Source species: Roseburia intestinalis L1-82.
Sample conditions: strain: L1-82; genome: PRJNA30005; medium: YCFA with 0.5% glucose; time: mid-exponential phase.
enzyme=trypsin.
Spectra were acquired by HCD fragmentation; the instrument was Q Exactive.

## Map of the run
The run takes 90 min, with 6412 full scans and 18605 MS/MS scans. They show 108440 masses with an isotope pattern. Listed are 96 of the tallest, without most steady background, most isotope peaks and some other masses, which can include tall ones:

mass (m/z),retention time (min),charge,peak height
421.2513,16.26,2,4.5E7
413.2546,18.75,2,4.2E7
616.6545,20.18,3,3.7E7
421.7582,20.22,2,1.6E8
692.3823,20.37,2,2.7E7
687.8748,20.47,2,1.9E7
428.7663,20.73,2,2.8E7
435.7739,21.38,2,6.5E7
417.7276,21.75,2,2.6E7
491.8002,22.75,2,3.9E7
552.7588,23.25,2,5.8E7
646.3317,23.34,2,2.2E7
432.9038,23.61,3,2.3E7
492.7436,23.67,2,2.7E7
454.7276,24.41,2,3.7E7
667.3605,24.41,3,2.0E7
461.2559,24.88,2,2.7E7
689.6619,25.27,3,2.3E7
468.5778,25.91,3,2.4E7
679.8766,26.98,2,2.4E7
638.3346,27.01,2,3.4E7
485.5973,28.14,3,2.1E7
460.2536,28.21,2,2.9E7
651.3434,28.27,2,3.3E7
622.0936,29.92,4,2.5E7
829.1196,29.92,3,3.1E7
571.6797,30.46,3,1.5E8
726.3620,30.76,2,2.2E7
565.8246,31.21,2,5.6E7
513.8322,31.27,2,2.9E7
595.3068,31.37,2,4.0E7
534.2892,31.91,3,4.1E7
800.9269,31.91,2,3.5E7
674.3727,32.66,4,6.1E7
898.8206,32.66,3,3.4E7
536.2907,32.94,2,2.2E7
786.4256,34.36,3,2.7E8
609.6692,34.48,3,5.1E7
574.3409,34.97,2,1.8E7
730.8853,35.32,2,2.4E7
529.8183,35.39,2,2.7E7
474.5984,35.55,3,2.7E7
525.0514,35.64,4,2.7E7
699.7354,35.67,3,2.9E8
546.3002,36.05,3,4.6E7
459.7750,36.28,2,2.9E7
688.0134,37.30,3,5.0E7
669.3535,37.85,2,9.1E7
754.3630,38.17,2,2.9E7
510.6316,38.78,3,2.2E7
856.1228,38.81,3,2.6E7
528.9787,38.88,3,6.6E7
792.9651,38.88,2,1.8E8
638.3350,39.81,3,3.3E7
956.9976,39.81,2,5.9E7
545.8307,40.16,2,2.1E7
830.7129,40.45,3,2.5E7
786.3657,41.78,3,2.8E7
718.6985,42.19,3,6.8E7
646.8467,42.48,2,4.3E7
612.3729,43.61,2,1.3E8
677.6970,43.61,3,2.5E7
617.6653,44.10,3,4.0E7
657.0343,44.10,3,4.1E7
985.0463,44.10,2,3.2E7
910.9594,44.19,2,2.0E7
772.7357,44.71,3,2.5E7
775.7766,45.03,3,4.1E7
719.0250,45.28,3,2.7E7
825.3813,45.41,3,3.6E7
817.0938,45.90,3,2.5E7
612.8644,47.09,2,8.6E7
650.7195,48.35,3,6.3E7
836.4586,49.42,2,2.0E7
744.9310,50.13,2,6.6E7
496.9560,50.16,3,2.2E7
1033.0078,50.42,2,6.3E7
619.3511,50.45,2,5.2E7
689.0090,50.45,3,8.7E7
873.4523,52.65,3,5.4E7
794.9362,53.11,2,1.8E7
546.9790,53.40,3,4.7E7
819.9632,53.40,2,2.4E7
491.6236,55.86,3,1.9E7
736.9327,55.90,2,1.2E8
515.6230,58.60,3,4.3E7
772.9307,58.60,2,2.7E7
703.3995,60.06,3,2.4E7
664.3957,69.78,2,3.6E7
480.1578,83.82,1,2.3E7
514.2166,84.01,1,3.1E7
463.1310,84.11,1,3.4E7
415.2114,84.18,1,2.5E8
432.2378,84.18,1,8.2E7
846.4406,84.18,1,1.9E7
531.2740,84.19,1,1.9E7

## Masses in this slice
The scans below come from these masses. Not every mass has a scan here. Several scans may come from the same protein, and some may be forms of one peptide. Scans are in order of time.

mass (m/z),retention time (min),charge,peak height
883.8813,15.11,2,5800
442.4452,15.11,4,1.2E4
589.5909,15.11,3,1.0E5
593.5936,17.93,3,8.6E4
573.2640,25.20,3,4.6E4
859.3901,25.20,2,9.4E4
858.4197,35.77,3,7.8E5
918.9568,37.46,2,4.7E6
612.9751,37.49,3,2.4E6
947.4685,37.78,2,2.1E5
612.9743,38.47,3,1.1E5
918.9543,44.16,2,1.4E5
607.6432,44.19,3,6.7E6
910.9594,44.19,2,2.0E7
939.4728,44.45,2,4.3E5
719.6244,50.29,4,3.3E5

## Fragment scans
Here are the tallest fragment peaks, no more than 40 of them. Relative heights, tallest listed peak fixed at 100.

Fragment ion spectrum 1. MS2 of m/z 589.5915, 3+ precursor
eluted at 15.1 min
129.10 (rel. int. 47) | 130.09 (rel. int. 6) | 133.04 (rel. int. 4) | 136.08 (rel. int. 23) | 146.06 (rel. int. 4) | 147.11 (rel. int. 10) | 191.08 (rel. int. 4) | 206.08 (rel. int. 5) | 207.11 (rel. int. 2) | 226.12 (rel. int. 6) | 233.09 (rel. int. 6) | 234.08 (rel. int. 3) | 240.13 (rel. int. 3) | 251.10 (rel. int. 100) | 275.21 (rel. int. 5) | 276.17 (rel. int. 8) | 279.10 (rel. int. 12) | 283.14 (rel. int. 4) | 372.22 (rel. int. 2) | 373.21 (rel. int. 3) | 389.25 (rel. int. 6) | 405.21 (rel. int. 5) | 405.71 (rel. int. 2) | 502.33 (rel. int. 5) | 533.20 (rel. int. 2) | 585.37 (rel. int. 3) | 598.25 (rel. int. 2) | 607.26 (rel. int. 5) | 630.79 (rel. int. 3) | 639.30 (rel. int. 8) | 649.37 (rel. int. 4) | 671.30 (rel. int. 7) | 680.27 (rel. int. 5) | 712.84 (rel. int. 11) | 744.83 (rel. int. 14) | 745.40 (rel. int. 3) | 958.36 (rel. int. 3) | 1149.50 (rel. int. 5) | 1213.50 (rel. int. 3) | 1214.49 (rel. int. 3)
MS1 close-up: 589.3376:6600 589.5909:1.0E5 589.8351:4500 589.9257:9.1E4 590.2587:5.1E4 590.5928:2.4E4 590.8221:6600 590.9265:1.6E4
Best hit: DYFKEC[Carbamidomethyl]DC[Carbamidomethyl]M[Oxidation]LNKK
ID confidence: firm
Other possibilities: none found
Peak labels: y1 (147.11), y2 (275.21), y3 (389.25), y4 (502.33), y5 (649.37), y9 (1213.50), y9++ (607.26), y10++ (671.30), y11++ (744.83), b2 (279.10), b7 (958.36), y1-H2O (129.10), y1-NH3 (130.09), y3-NH3 (372.22), y5-CH4SO (585.37), y6-CH4SO (745.40), y9-CH4SO (1149.50), y9-H2O++ (598.25), y10-CH4SO++ (639.30), y11-CH4SO++ (712.84), a2 (251.10), FK internal (276.17), KEC[Carbamidomethyl]D internal (533.20), C(cam) immonium (133.04), Y immonium (136.08), y9 13C (1214.49)

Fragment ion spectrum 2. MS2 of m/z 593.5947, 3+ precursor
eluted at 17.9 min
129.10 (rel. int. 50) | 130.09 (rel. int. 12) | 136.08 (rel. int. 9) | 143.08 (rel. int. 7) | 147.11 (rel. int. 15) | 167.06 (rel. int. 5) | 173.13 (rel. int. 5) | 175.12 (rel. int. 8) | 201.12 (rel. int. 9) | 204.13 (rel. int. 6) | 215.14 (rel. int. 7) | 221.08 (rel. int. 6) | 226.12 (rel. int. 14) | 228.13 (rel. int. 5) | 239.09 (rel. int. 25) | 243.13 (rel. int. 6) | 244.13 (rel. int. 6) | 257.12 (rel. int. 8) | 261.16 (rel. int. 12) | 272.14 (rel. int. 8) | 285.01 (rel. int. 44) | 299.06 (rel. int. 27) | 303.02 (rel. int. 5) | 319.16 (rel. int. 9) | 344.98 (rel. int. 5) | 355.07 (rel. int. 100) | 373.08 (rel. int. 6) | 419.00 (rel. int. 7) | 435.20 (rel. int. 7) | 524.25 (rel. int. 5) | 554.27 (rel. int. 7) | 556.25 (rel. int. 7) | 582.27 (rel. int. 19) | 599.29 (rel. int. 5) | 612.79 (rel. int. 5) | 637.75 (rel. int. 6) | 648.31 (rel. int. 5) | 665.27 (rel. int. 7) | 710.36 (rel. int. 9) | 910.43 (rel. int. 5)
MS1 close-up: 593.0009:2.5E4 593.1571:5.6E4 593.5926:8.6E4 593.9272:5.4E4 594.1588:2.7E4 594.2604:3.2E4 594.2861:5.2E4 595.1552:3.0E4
Best hit: RDYFKEC[Carbamidomethyl]DC[Carbamidomethyl]MLNK
ID confidence: firm
Other possibilities: none found
Peak labels: y1 (147.11), y2 (261.16), b2 (272.14), b3 (435.20), b4 (582.27), b5 (710.36), b9++ (637.75), y1-H2O (129.10), y1-NH3 (130.09), y2-NH3 (244.13), a4 (554.27), Y immonium (136.08)

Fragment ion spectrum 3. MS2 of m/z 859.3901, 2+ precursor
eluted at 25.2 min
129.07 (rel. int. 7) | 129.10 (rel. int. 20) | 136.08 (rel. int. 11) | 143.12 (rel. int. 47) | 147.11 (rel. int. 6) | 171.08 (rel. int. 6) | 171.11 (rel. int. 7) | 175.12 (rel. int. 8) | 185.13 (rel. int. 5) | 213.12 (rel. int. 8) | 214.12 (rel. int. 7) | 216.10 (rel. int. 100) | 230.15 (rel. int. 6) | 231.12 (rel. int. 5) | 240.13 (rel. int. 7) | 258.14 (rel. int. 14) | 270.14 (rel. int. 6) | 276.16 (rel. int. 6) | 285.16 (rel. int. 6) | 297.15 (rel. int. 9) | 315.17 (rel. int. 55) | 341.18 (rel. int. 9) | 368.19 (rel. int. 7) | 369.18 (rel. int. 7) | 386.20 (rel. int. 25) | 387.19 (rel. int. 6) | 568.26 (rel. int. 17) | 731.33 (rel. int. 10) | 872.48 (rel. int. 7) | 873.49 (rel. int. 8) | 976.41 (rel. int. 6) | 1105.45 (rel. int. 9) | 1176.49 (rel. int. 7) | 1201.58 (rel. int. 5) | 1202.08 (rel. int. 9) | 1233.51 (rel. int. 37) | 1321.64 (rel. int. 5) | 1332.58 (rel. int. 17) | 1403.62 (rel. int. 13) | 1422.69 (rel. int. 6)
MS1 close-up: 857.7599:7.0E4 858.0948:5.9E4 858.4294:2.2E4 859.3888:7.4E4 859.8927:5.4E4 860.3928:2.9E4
Best hit: TNVAVGAENMYYEEK
ID confidence: firm
Other possibilities: none found
Peak labels: y1 (147.11), y2 (276.16), y4 (568.26), y5 (731.33), y7 (976.41), y8 (1105.45), y9 (1176.49), y10 (1233.51), y11 (1332.58), y12 (1403.62), b2 (216.10), b3 (315.17), b4 (386.20), y1-H2O (129.10), y2-H2O (258.14), y3-H2O (387.19), b3-H2O (297.15), b4-H2O (368.19), b4-NH3 (369.18), GA internal (129.07), VA-CO internal (143.12), VA internal (171.11), NV internal (214.12), NVA internal (285.16), Y immonium (136.08)

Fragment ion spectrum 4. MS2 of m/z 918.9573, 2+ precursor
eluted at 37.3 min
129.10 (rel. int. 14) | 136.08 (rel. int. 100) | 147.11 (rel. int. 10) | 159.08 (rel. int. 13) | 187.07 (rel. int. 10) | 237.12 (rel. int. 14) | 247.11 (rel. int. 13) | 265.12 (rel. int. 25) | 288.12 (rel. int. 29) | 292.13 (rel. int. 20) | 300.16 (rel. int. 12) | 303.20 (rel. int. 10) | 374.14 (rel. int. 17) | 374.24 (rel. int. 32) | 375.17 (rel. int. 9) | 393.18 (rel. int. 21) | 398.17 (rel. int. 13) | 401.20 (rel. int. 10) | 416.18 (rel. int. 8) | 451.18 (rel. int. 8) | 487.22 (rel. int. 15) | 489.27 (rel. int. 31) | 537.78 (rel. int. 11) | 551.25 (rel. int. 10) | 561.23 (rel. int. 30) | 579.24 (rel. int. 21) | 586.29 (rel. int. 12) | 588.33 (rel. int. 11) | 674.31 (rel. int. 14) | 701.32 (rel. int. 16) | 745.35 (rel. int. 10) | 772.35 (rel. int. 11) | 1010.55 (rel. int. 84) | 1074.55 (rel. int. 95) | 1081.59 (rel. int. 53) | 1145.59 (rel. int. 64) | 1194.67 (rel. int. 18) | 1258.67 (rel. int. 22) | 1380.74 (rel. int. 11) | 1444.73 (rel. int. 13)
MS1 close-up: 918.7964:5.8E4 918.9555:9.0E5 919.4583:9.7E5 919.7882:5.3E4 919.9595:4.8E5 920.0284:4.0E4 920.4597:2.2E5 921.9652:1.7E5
Best hit: GAYTGEIAPEM[Oxidation]LVDAGVK
ID confidence: firm
Other possibilities: none found
Peak labels: y1 (147.11), y3 (303.20), y4 (374.24), y5 (489.27), y6 (588.33), y10 (1074.55), y10++ (537.78), y11 (1145.59), y12 (1258.67), y14 (1444.73), b3 (292.13), b4 (393.18), b6 (579.24), y1-H2O (129.10), y10-CH4SO (1010.55), y11-CH4SO (1081.59), y12-CH4SO (1194.67), y14-CH4SO (1380.74), b4-H2O (375.17), b6-H2O (561.23), b7-H2O (674.31), b8-H2O (745.35), a6 (551.25), TG internal (159.08), GE internal (187.07), YT-CO internal (237.12), YT-H2O internal (247.11), YT internal (265.12), TGE internal (288.12), GEI internal (300.16), PEM[Oxidation] internal (374.14), TGEI internal (401.20), YTGE internal (451.18), PEM[Oxidation]L internal (487.22), PEM[Oxidation]LV internal (586.29), PEM[Oxidation]LVD internal (701.32), Y immonium (136.08)

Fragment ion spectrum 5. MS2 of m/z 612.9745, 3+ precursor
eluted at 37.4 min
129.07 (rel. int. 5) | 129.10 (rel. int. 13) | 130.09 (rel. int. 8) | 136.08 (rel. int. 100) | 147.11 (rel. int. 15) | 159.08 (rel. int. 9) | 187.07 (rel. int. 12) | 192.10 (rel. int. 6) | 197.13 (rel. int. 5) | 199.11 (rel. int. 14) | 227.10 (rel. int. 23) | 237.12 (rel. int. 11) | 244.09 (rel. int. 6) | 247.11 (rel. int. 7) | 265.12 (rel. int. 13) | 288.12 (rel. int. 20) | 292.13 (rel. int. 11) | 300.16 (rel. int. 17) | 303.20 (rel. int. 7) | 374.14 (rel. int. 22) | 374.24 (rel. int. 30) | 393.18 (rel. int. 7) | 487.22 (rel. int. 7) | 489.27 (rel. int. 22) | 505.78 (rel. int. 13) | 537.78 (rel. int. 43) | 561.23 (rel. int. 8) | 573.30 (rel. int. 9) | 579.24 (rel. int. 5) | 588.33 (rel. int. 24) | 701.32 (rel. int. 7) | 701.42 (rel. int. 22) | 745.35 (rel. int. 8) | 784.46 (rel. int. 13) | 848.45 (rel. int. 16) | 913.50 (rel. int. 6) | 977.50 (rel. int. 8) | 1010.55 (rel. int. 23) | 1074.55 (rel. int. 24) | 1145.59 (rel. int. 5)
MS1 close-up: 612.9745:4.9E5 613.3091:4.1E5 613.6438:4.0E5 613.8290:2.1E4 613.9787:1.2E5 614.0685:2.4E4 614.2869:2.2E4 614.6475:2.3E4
Same neutral mass as scan 4, at another charge and at about the same time. The peaks in common include scan 4's y1, y3, y4, y5, y6, y10, y10++ and y11.
Best hit: GAYTGEIAPEM[Oxidation]LVDAGVK
ID confidence: firm
Other possibilities: none found
Peak labels: y1 (147.11), y3 (303.20), y4 (374.24), y5 (489.27), y6 (588.33), y7 (701.42), y8 (848.45), y9 (977.50), y10 (1074.55), y10++ (537.78), y11 (1145.59), y11++ (573.30), b2 (129.07), b3 (292.13), b4 (393.18), b6 (579.24), y1-H2O (129.10), y1-NH3 (130.09), y8-CH4SO (784.46), y9-CH4SO (913.50), y10-CH4SO (1010.55), y10-CH4SO++ (505.78), b6-H2O (561.23), b8-H2O (745.35), TG internal (159.08), GE internal (187.07), PE-CO internal (199.11), PE internal (227.10), YT-CO internal (237.12), DAG internal (244.09), YT-H2O internal (247.11), YT internal (265.12), TGE internal (288.12), GEI internal (300.16), PEM[Oxidation] internal (374.14), PEM[Oxidation]L internal (487.22), PEM[Oxidation]LVD internal (701.32), Y immonium (136.08)

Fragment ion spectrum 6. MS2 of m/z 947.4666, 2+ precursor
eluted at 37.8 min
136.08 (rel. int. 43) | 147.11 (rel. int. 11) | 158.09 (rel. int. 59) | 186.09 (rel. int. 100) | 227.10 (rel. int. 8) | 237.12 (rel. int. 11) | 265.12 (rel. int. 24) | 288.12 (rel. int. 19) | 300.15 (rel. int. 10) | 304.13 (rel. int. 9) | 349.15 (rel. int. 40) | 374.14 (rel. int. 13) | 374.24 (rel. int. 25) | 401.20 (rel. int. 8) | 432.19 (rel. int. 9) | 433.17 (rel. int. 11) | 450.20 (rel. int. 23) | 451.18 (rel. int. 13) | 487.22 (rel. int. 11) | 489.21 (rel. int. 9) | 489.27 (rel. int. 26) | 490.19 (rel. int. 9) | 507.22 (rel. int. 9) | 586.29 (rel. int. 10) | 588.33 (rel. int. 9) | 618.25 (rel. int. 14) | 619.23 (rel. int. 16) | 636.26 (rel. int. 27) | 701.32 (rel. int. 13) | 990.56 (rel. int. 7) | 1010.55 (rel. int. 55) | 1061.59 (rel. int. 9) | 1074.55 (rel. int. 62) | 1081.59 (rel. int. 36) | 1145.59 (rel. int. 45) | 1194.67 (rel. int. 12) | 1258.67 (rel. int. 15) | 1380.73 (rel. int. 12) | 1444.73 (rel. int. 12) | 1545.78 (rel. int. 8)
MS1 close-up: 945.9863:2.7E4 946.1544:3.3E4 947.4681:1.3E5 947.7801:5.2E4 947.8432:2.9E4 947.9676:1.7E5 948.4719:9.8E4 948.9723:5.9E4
Compared with scan 5, the neutral mass is about 57.02 Da heavier. The peaks in common include scan 5's y1, y4, y5, y6, y10 and y11. Moved by the same mass: scan 5's b2 to 186.09, b3 to 349.15, b4 to 450.20, b6 to 636.26.
Best hit: [Carbamidomethyl]-GAYTGEIAPEM[Oxidation]LVDAGVK
ID confidence: fair
Other possibilities: none found
Peak labels: y1 (147.11), y4 (374.24), y5 (489.27), y6 (588.33), y10 (1074.55), y11 (1145.59), y12 (1258.67), y14 (1444.73), y15 (1545.78), b2 (186.09), b3 (349.15), b4 (450.20), b5 (507.22), b6 (636.26), y10-CH4SO (1010.55), y11-CH4SO (1081.59), y12-CH4SO (1194.67), y14-CH4SO (1380.73), b4-H2O (432.19), b5-H2O (489.21), b6-H2O (618.25), a2 (158.09), PE internal (227.10), YT-CO internal (237.12), YT internal (265.12), TGE internal (288.12), GEI internal (300.15), PEM[Oxidation] internal (374.14), TGEI internal (401.20), YTGE internal (451.18), PEM[Oxidation]L internal (487.22), PEM[Oxidation]LV internal (586.29), PEM[Oxidation]LVD internal (701.32), Y immonium (136.08)

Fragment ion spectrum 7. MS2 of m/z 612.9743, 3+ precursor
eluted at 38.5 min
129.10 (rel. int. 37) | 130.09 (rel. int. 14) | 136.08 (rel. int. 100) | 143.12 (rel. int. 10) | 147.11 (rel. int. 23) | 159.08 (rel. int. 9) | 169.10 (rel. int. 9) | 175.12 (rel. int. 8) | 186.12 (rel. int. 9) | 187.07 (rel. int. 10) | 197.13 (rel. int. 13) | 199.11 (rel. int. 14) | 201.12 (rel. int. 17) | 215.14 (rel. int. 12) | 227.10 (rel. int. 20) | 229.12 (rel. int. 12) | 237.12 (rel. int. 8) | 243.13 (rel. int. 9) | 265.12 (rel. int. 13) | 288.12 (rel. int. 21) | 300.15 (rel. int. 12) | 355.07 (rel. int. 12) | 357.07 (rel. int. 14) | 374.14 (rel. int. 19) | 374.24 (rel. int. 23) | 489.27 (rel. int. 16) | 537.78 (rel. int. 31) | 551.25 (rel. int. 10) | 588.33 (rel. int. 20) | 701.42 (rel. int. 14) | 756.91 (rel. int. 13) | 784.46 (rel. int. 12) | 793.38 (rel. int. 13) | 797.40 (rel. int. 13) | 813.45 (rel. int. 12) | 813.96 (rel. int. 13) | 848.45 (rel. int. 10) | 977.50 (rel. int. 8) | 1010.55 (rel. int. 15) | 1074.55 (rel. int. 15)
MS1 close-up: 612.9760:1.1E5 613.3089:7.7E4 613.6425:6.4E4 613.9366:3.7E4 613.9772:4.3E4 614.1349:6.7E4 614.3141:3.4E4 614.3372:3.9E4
Same precursor as scan 5. Shared peaks include that scan's y4, y5, y6, y7, y8, y9, y10 and y10++.
Best hit: GAYTGEIAPEM[Oxidation]LVDAGVK
ID confidence: good
Other possibilities: none found
Peak labels: y1 (147.11), y4 (374.24), y5 (489.27), y6 (588.33), y7 (701.42), y8 (848.45), y9 (977.50), y10 (1074.55), y10++ (537.78), y1-H2O (129.10), y1-NH3 (130.09), y8-CH4SO (784.46), y10-CH4SO (1010.55), TG internal (159.08), AP internal (169.10), GE internal (187.07), PE-CO internal (199.11), EI-CO internal (215.14), PE internal (227.10), YT-CO internal (237.12), EI internal (243.13), YT internal (265.12), TGE internal (288.12), GEI internal (300.15), PEM[Oxidation] internal (374.14), Y immonium (136.08)

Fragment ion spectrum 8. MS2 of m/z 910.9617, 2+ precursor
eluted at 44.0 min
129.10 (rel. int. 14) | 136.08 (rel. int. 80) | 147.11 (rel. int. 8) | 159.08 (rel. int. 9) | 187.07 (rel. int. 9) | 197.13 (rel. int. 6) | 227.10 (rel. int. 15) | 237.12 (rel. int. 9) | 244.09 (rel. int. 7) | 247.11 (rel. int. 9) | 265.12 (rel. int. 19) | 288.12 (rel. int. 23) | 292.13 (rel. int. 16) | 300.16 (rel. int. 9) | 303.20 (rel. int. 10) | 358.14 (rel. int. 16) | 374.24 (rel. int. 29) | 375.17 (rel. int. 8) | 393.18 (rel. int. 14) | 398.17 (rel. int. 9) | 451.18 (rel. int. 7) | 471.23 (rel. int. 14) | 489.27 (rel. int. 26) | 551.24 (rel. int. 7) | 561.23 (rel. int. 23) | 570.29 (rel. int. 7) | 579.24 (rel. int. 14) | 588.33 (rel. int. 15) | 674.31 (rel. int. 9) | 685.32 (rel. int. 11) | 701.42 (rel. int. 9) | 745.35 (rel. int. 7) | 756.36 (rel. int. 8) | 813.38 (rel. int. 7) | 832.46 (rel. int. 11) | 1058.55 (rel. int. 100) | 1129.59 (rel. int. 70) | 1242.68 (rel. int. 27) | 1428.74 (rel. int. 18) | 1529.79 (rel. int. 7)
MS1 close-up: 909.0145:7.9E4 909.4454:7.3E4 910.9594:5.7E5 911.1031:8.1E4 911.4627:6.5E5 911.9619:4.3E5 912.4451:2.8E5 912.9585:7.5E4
Relative to scan 4, this peptide measures about 15.99 Da lighter. The peaks in common include scan 4's b3, b4, b6, y1, y3, y4, y5 and y6. Shifted by that mass: that scan's y10 to 1058.55, y11 to 1129.59, y12 to 1242.68, y14 to 1428.74.
Best hit: GAYTGEIAPEMLVDAGVK
ID confidence: firm
Other possibilities: none found
Peak labels: y1 (147.11), y3 (303.20), y4 (374.24), y5 (489.27), y6 (588.33), y7 (701.42), y8 (832.46), y10 (1058.55), y11 (1129.59), y12 (1242.68), y14 (1428.74), y15 (1529.79), b3 (292.13), b4 (393.18), b6 (579.24), y1-H2O (129.10), b4-H2O (375.17), b6-H2O (561.23), b7-H2O (674.31), b8-H2O (745.35), a6 (551.24), TG internal (159.08), GE internal (187.07), PE internal (227.10), YT-CO internal (237.12), DAG internal (244.09), YT-H2O internal (247.11), YT internal (265.12), TGE internal (288.12), GEI internal (300.16), PEM internal (358.14), YTGE internal (451.18), PEML internal (471.23), PEMLV internal (570.29), PEMLVD internal (685.32), Y immonium (136.08)

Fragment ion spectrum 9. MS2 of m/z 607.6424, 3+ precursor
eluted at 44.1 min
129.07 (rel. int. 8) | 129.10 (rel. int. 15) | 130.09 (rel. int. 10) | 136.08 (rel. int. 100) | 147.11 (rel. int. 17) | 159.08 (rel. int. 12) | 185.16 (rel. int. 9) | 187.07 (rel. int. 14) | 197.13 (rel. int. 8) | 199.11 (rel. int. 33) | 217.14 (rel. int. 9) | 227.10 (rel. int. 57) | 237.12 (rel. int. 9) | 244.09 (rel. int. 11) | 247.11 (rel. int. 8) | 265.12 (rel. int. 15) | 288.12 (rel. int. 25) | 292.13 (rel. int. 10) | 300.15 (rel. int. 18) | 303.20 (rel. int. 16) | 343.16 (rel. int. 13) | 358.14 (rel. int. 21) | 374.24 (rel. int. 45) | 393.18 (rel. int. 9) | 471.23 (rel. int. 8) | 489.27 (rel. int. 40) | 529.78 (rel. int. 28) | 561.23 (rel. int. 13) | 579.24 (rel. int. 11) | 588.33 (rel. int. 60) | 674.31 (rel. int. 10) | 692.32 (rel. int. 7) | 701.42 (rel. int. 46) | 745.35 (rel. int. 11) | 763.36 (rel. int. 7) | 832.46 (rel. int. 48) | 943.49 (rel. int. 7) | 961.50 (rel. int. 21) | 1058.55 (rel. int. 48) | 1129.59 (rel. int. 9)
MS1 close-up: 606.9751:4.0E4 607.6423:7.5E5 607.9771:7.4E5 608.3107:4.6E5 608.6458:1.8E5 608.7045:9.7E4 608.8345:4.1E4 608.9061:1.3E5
Same neutral mass as scan 8, in a different charge state and at about the same time. Recurring here: scan 8's y3, y4, y5, y6, y7, y8, y10 and y11.
Best hit: GAYTGEIAPEMLVDAGVK
ID confidence: firm
Other possibilities: none found
Peak labels: y1 (147.11), y3 (303.20), y4 (374.24), y5 (489.27), y6 (588.33), y7 (701.42), y8 (832.46), y9 (961.50), y10 (1058.55), y10++ (529.78), y11 (1129.59), b2 (129.07), b3 (292.13), b4 (393.18), b6 (579.24), b7 (692.32), b8 (763.36), y1-H2O (129.10), y1-NH3 (130.09), y9-H2O (943.49), b6-H2O (561.23), b7-H2O (674.31), b8-H2O (745.35), TG internal (159.08), GE internal (187.07), PE-CO internal (199.11), PE internal (227.10), YT-CO internal (237.12), DAG internal (244.09), YT-H2O internal (247.11), YT internal (265.12), TGE internal (288.12), GEI internal (300.15), VDAG internal (343.16), PEM internal (358.14), PEML internal (471.23), Y immonium (136.08)

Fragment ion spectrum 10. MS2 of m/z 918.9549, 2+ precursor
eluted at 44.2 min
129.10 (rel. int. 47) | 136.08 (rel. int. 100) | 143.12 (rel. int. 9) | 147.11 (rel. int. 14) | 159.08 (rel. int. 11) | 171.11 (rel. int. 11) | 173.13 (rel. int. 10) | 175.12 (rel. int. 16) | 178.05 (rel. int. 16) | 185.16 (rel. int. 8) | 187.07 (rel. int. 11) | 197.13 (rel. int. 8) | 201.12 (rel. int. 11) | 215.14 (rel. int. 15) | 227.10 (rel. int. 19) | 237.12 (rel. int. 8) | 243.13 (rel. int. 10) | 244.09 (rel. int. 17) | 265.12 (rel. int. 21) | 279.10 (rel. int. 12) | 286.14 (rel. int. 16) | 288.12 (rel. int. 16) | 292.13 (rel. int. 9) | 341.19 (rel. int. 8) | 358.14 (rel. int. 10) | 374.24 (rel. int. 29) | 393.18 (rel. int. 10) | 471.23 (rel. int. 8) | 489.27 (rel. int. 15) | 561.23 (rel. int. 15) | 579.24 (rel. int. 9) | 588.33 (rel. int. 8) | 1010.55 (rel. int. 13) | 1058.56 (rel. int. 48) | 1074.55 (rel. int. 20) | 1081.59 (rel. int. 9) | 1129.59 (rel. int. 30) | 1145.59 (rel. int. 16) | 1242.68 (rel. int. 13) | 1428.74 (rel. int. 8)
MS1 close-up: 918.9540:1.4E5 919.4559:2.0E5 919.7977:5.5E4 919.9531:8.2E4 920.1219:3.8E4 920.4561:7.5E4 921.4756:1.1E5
Same precursor as scan 4, but 7 min later. Shared peaks include scan 4's b4, b6, y1, y4, y5, y6, y10 and y11.
Best hit: GAYTGEIAPEM[Oxidation]LVDAGVK
ID confidence: firm
Other possibilities: none found
Peak labels: y1 (147.11), y4 (374.24), y5 (489.27), y6 (588.33), y10 (1074.55), y11 (1145.59), b3 (292.13), b4 (393.18), b6 (579.24), y1-H2O (129.10), y10-CH4SO (1010.55), y11-CH4SO (1081.59), b6-H2O (561.23), DAG internal (244.09), VDA internal (286.14), TGE internal (288.12), Y immonium (136.08)

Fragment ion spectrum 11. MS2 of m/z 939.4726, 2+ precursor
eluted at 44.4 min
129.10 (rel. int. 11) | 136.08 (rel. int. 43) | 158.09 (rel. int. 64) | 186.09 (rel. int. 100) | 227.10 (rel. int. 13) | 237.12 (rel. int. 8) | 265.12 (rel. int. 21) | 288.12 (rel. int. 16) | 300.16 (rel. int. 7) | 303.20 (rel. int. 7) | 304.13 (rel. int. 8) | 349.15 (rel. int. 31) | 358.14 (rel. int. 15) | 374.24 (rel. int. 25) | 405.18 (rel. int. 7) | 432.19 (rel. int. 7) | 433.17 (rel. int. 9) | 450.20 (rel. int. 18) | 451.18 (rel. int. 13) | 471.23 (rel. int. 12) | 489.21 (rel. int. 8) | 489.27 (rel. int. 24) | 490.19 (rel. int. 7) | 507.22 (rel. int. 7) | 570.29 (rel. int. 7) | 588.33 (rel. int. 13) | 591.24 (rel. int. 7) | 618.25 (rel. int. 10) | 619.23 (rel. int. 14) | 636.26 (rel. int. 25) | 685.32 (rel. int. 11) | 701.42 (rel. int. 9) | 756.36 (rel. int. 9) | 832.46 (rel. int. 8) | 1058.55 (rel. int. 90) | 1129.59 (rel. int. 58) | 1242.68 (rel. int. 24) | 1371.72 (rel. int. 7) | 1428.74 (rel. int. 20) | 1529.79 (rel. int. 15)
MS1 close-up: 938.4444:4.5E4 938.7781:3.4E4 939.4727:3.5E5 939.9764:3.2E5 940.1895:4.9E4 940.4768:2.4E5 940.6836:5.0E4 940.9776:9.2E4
Compared with scan 8, the neutral mass is about 57.02 Da heavier. The peaks in common include scan 8's y6, y7, y8, y10, y11, y12, y14 and y15. Shifted by that mass: scan 8's b3 to 349.15, b4 to 450.20, b6 to 636.26.
Best hit: [Carbamidomethyl]-GAYTGEIAPEMLVDAGVK
ID confidence: tentative
Other possibilities: none found
Peak labels: y3 (303.20), y4 (374.24), y5 (489.27), y6 (588.33), y7 (701.42), y8 (832.46), y10 (1058.55), y11 (1129.59), y12 (1242.68), y13 (1371.72), y14 (1428.74), y15 (1529.79), b2 (186.09), b3 (349.15), b4 (450.20), b5 (507.22), b6 (636.26), y1-H2O (129.10), b4-H2O (432.19), b5-H2O (489.21), b6-H2O (618.25), a2 (158.09), PE internal (227.10), YT-CO internal (237.12), YT internal (265.12), TGE internal (288.12), GEI internal (300.16), PEM internal (358.14), YTGE internal (451.18), PEML internal (471.23), PEMLV internal (570.29), PEMLVD internal (685.32), Y immonium (136.08)

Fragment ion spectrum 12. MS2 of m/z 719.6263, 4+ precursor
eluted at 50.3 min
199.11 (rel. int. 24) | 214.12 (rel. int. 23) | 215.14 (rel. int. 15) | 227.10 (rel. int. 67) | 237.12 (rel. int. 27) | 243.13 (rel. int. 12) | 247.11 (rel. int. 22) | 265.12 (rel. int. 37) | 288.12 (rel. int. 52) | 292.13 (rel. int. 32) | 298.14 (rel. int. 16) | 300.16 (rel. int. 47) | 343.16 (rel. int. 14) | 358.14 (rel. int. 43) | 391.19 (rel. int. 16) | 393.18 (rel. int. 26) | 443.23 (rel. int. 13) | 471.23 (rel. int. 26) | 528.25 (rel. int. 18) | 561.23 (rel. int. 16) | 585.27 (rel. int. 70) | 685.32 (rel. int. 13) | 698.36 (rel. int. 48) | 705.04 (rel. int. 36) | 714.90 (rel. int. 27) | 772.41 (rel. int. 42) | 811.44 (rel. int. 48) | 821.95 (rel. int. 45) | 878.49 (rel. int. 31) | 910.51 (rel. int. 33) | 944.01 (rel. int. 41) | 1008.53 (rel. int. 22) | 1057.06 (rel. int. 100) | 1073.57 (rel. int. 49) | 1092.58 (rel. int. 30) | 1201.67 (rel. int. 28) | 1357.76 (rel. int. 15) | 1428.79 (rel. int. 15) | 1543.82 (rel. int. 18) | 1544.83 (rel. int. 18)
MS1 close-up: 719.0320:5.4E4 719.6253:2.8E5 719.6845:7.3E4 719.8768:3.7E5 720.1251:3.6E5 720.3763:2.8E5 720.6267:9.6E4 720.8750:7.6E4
Compared with scan 8, the neutral mass is about 1054.57 Da heavier. The peaks in common include scan 8's b3 and b4. Moved by the same mass: that scan's y1 to 1201.67 (y10 here), y3 to 1357.76 (y12 here), y4 to 1428.79 (y13 here), y5 to 1543.82 (y14 here).
Best hit: GAYTGEIAPEMLVDAGVKYVIIGHSER
ID confidence: firm
Other possibilities: none found
Peak labels: y3 (391.19), y4 (528.25), y5 (585.27), y6 (698.36), y7 (811.44), y8 (910.51), y9 (1073.57), y10 (1201.67), y12 (1357.76), y13 (1428.79), y13++ (714.90), y14 (1543.82), y14++ (772.41), y15++ (821.95), y16++ (878.49), y17++ (944.01), y18++ (1008.53), y19++ (1057.06), y19+++ (705.04), y20++ (1092.58), b3 (292.13), b4 (393.18), b6-H2O (561.23), PE-CO internal (199.11), EI-CO internal (215.14), PE internal (227.10), YT-CO internal (237.12), EI internal (243.13), YT-H2O internal (247.11), YT internal (265.12), TGE internal (288.12), APE internal (298.14), GEI internal (300.16), VDAG internal (343.16), PEM internal (358.14), PEML internal (471.23), PEMLVD internal (685.32), y14 13C (1544.83)

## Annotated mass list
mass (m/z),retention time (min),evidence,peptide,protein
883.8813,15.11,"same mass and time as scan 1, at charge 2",DYFKEC[Carbamidomethyl]DC[Carbamidomethyl]M[Oxidation]LNKK,tpiA
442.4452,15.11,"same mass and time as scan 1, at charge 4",DYFKEC[Carbamidomethyl]DC[Carbamidomethyl]M[Oxidation]LNKK,tpiA
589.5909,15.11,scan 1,DYFKEC[Carbamidomethyl]DC[Carbamidomethyl]M[Oxidation]LNKK,tpiA
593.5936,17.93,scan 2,RDYFKEC[Carbamidomethyl]DC[Carbamidomethyl]MLNK,tpiA
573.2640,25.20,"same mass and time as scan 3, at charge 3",TNVAVGAENMYYEEK,tpiA
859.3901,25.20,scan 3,TNVAVGAENMYYEEK,tpiA
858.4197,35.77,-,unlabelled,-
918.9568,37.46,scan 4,GAYTGEIAPEM[Oxidation]LVDAGVK,tpiA
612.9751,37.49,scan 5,GAYTGEIAPEM[Oxidation]LVDAGVK,tpiA
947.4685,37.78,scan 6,[Carbamidomethyl]-GAYTGEIAPEM[Oxidation]LVDAGVK (uncertain),"tpiA, if the peptide is right"
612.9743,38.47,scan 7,GAYTGEIAPEM[Oxidation]LVDAGVK,tpiA
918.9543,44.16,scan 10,GAYTGEIAPEM[Oxidation]LVDAGVK,tpiA
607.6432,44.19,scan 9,GAYTGEIAPEMLVDAGVK,tpiA
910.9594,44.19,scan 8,GAYTGEIAPEMLVDAGVK,tpiA
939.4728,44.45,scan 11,[Carbamidomethyl]-GAYTGEIAPEMLVDAGVK (uncertain),"tpiA, if the peptide is right"
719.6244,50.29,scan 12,GAYTGEIAPEMLVDAGVKYVIIGHSER,tpiA

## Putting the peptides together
- Scans 1, 2, 3, 4, 5, 7, 8, 9, 10 and 12: 5 peptides of Triosephosphate isomerase (tpiA, C7GDN1). These scans cover residues 57-112 of its 249 residues. Scans 6 and 11 may belong here too.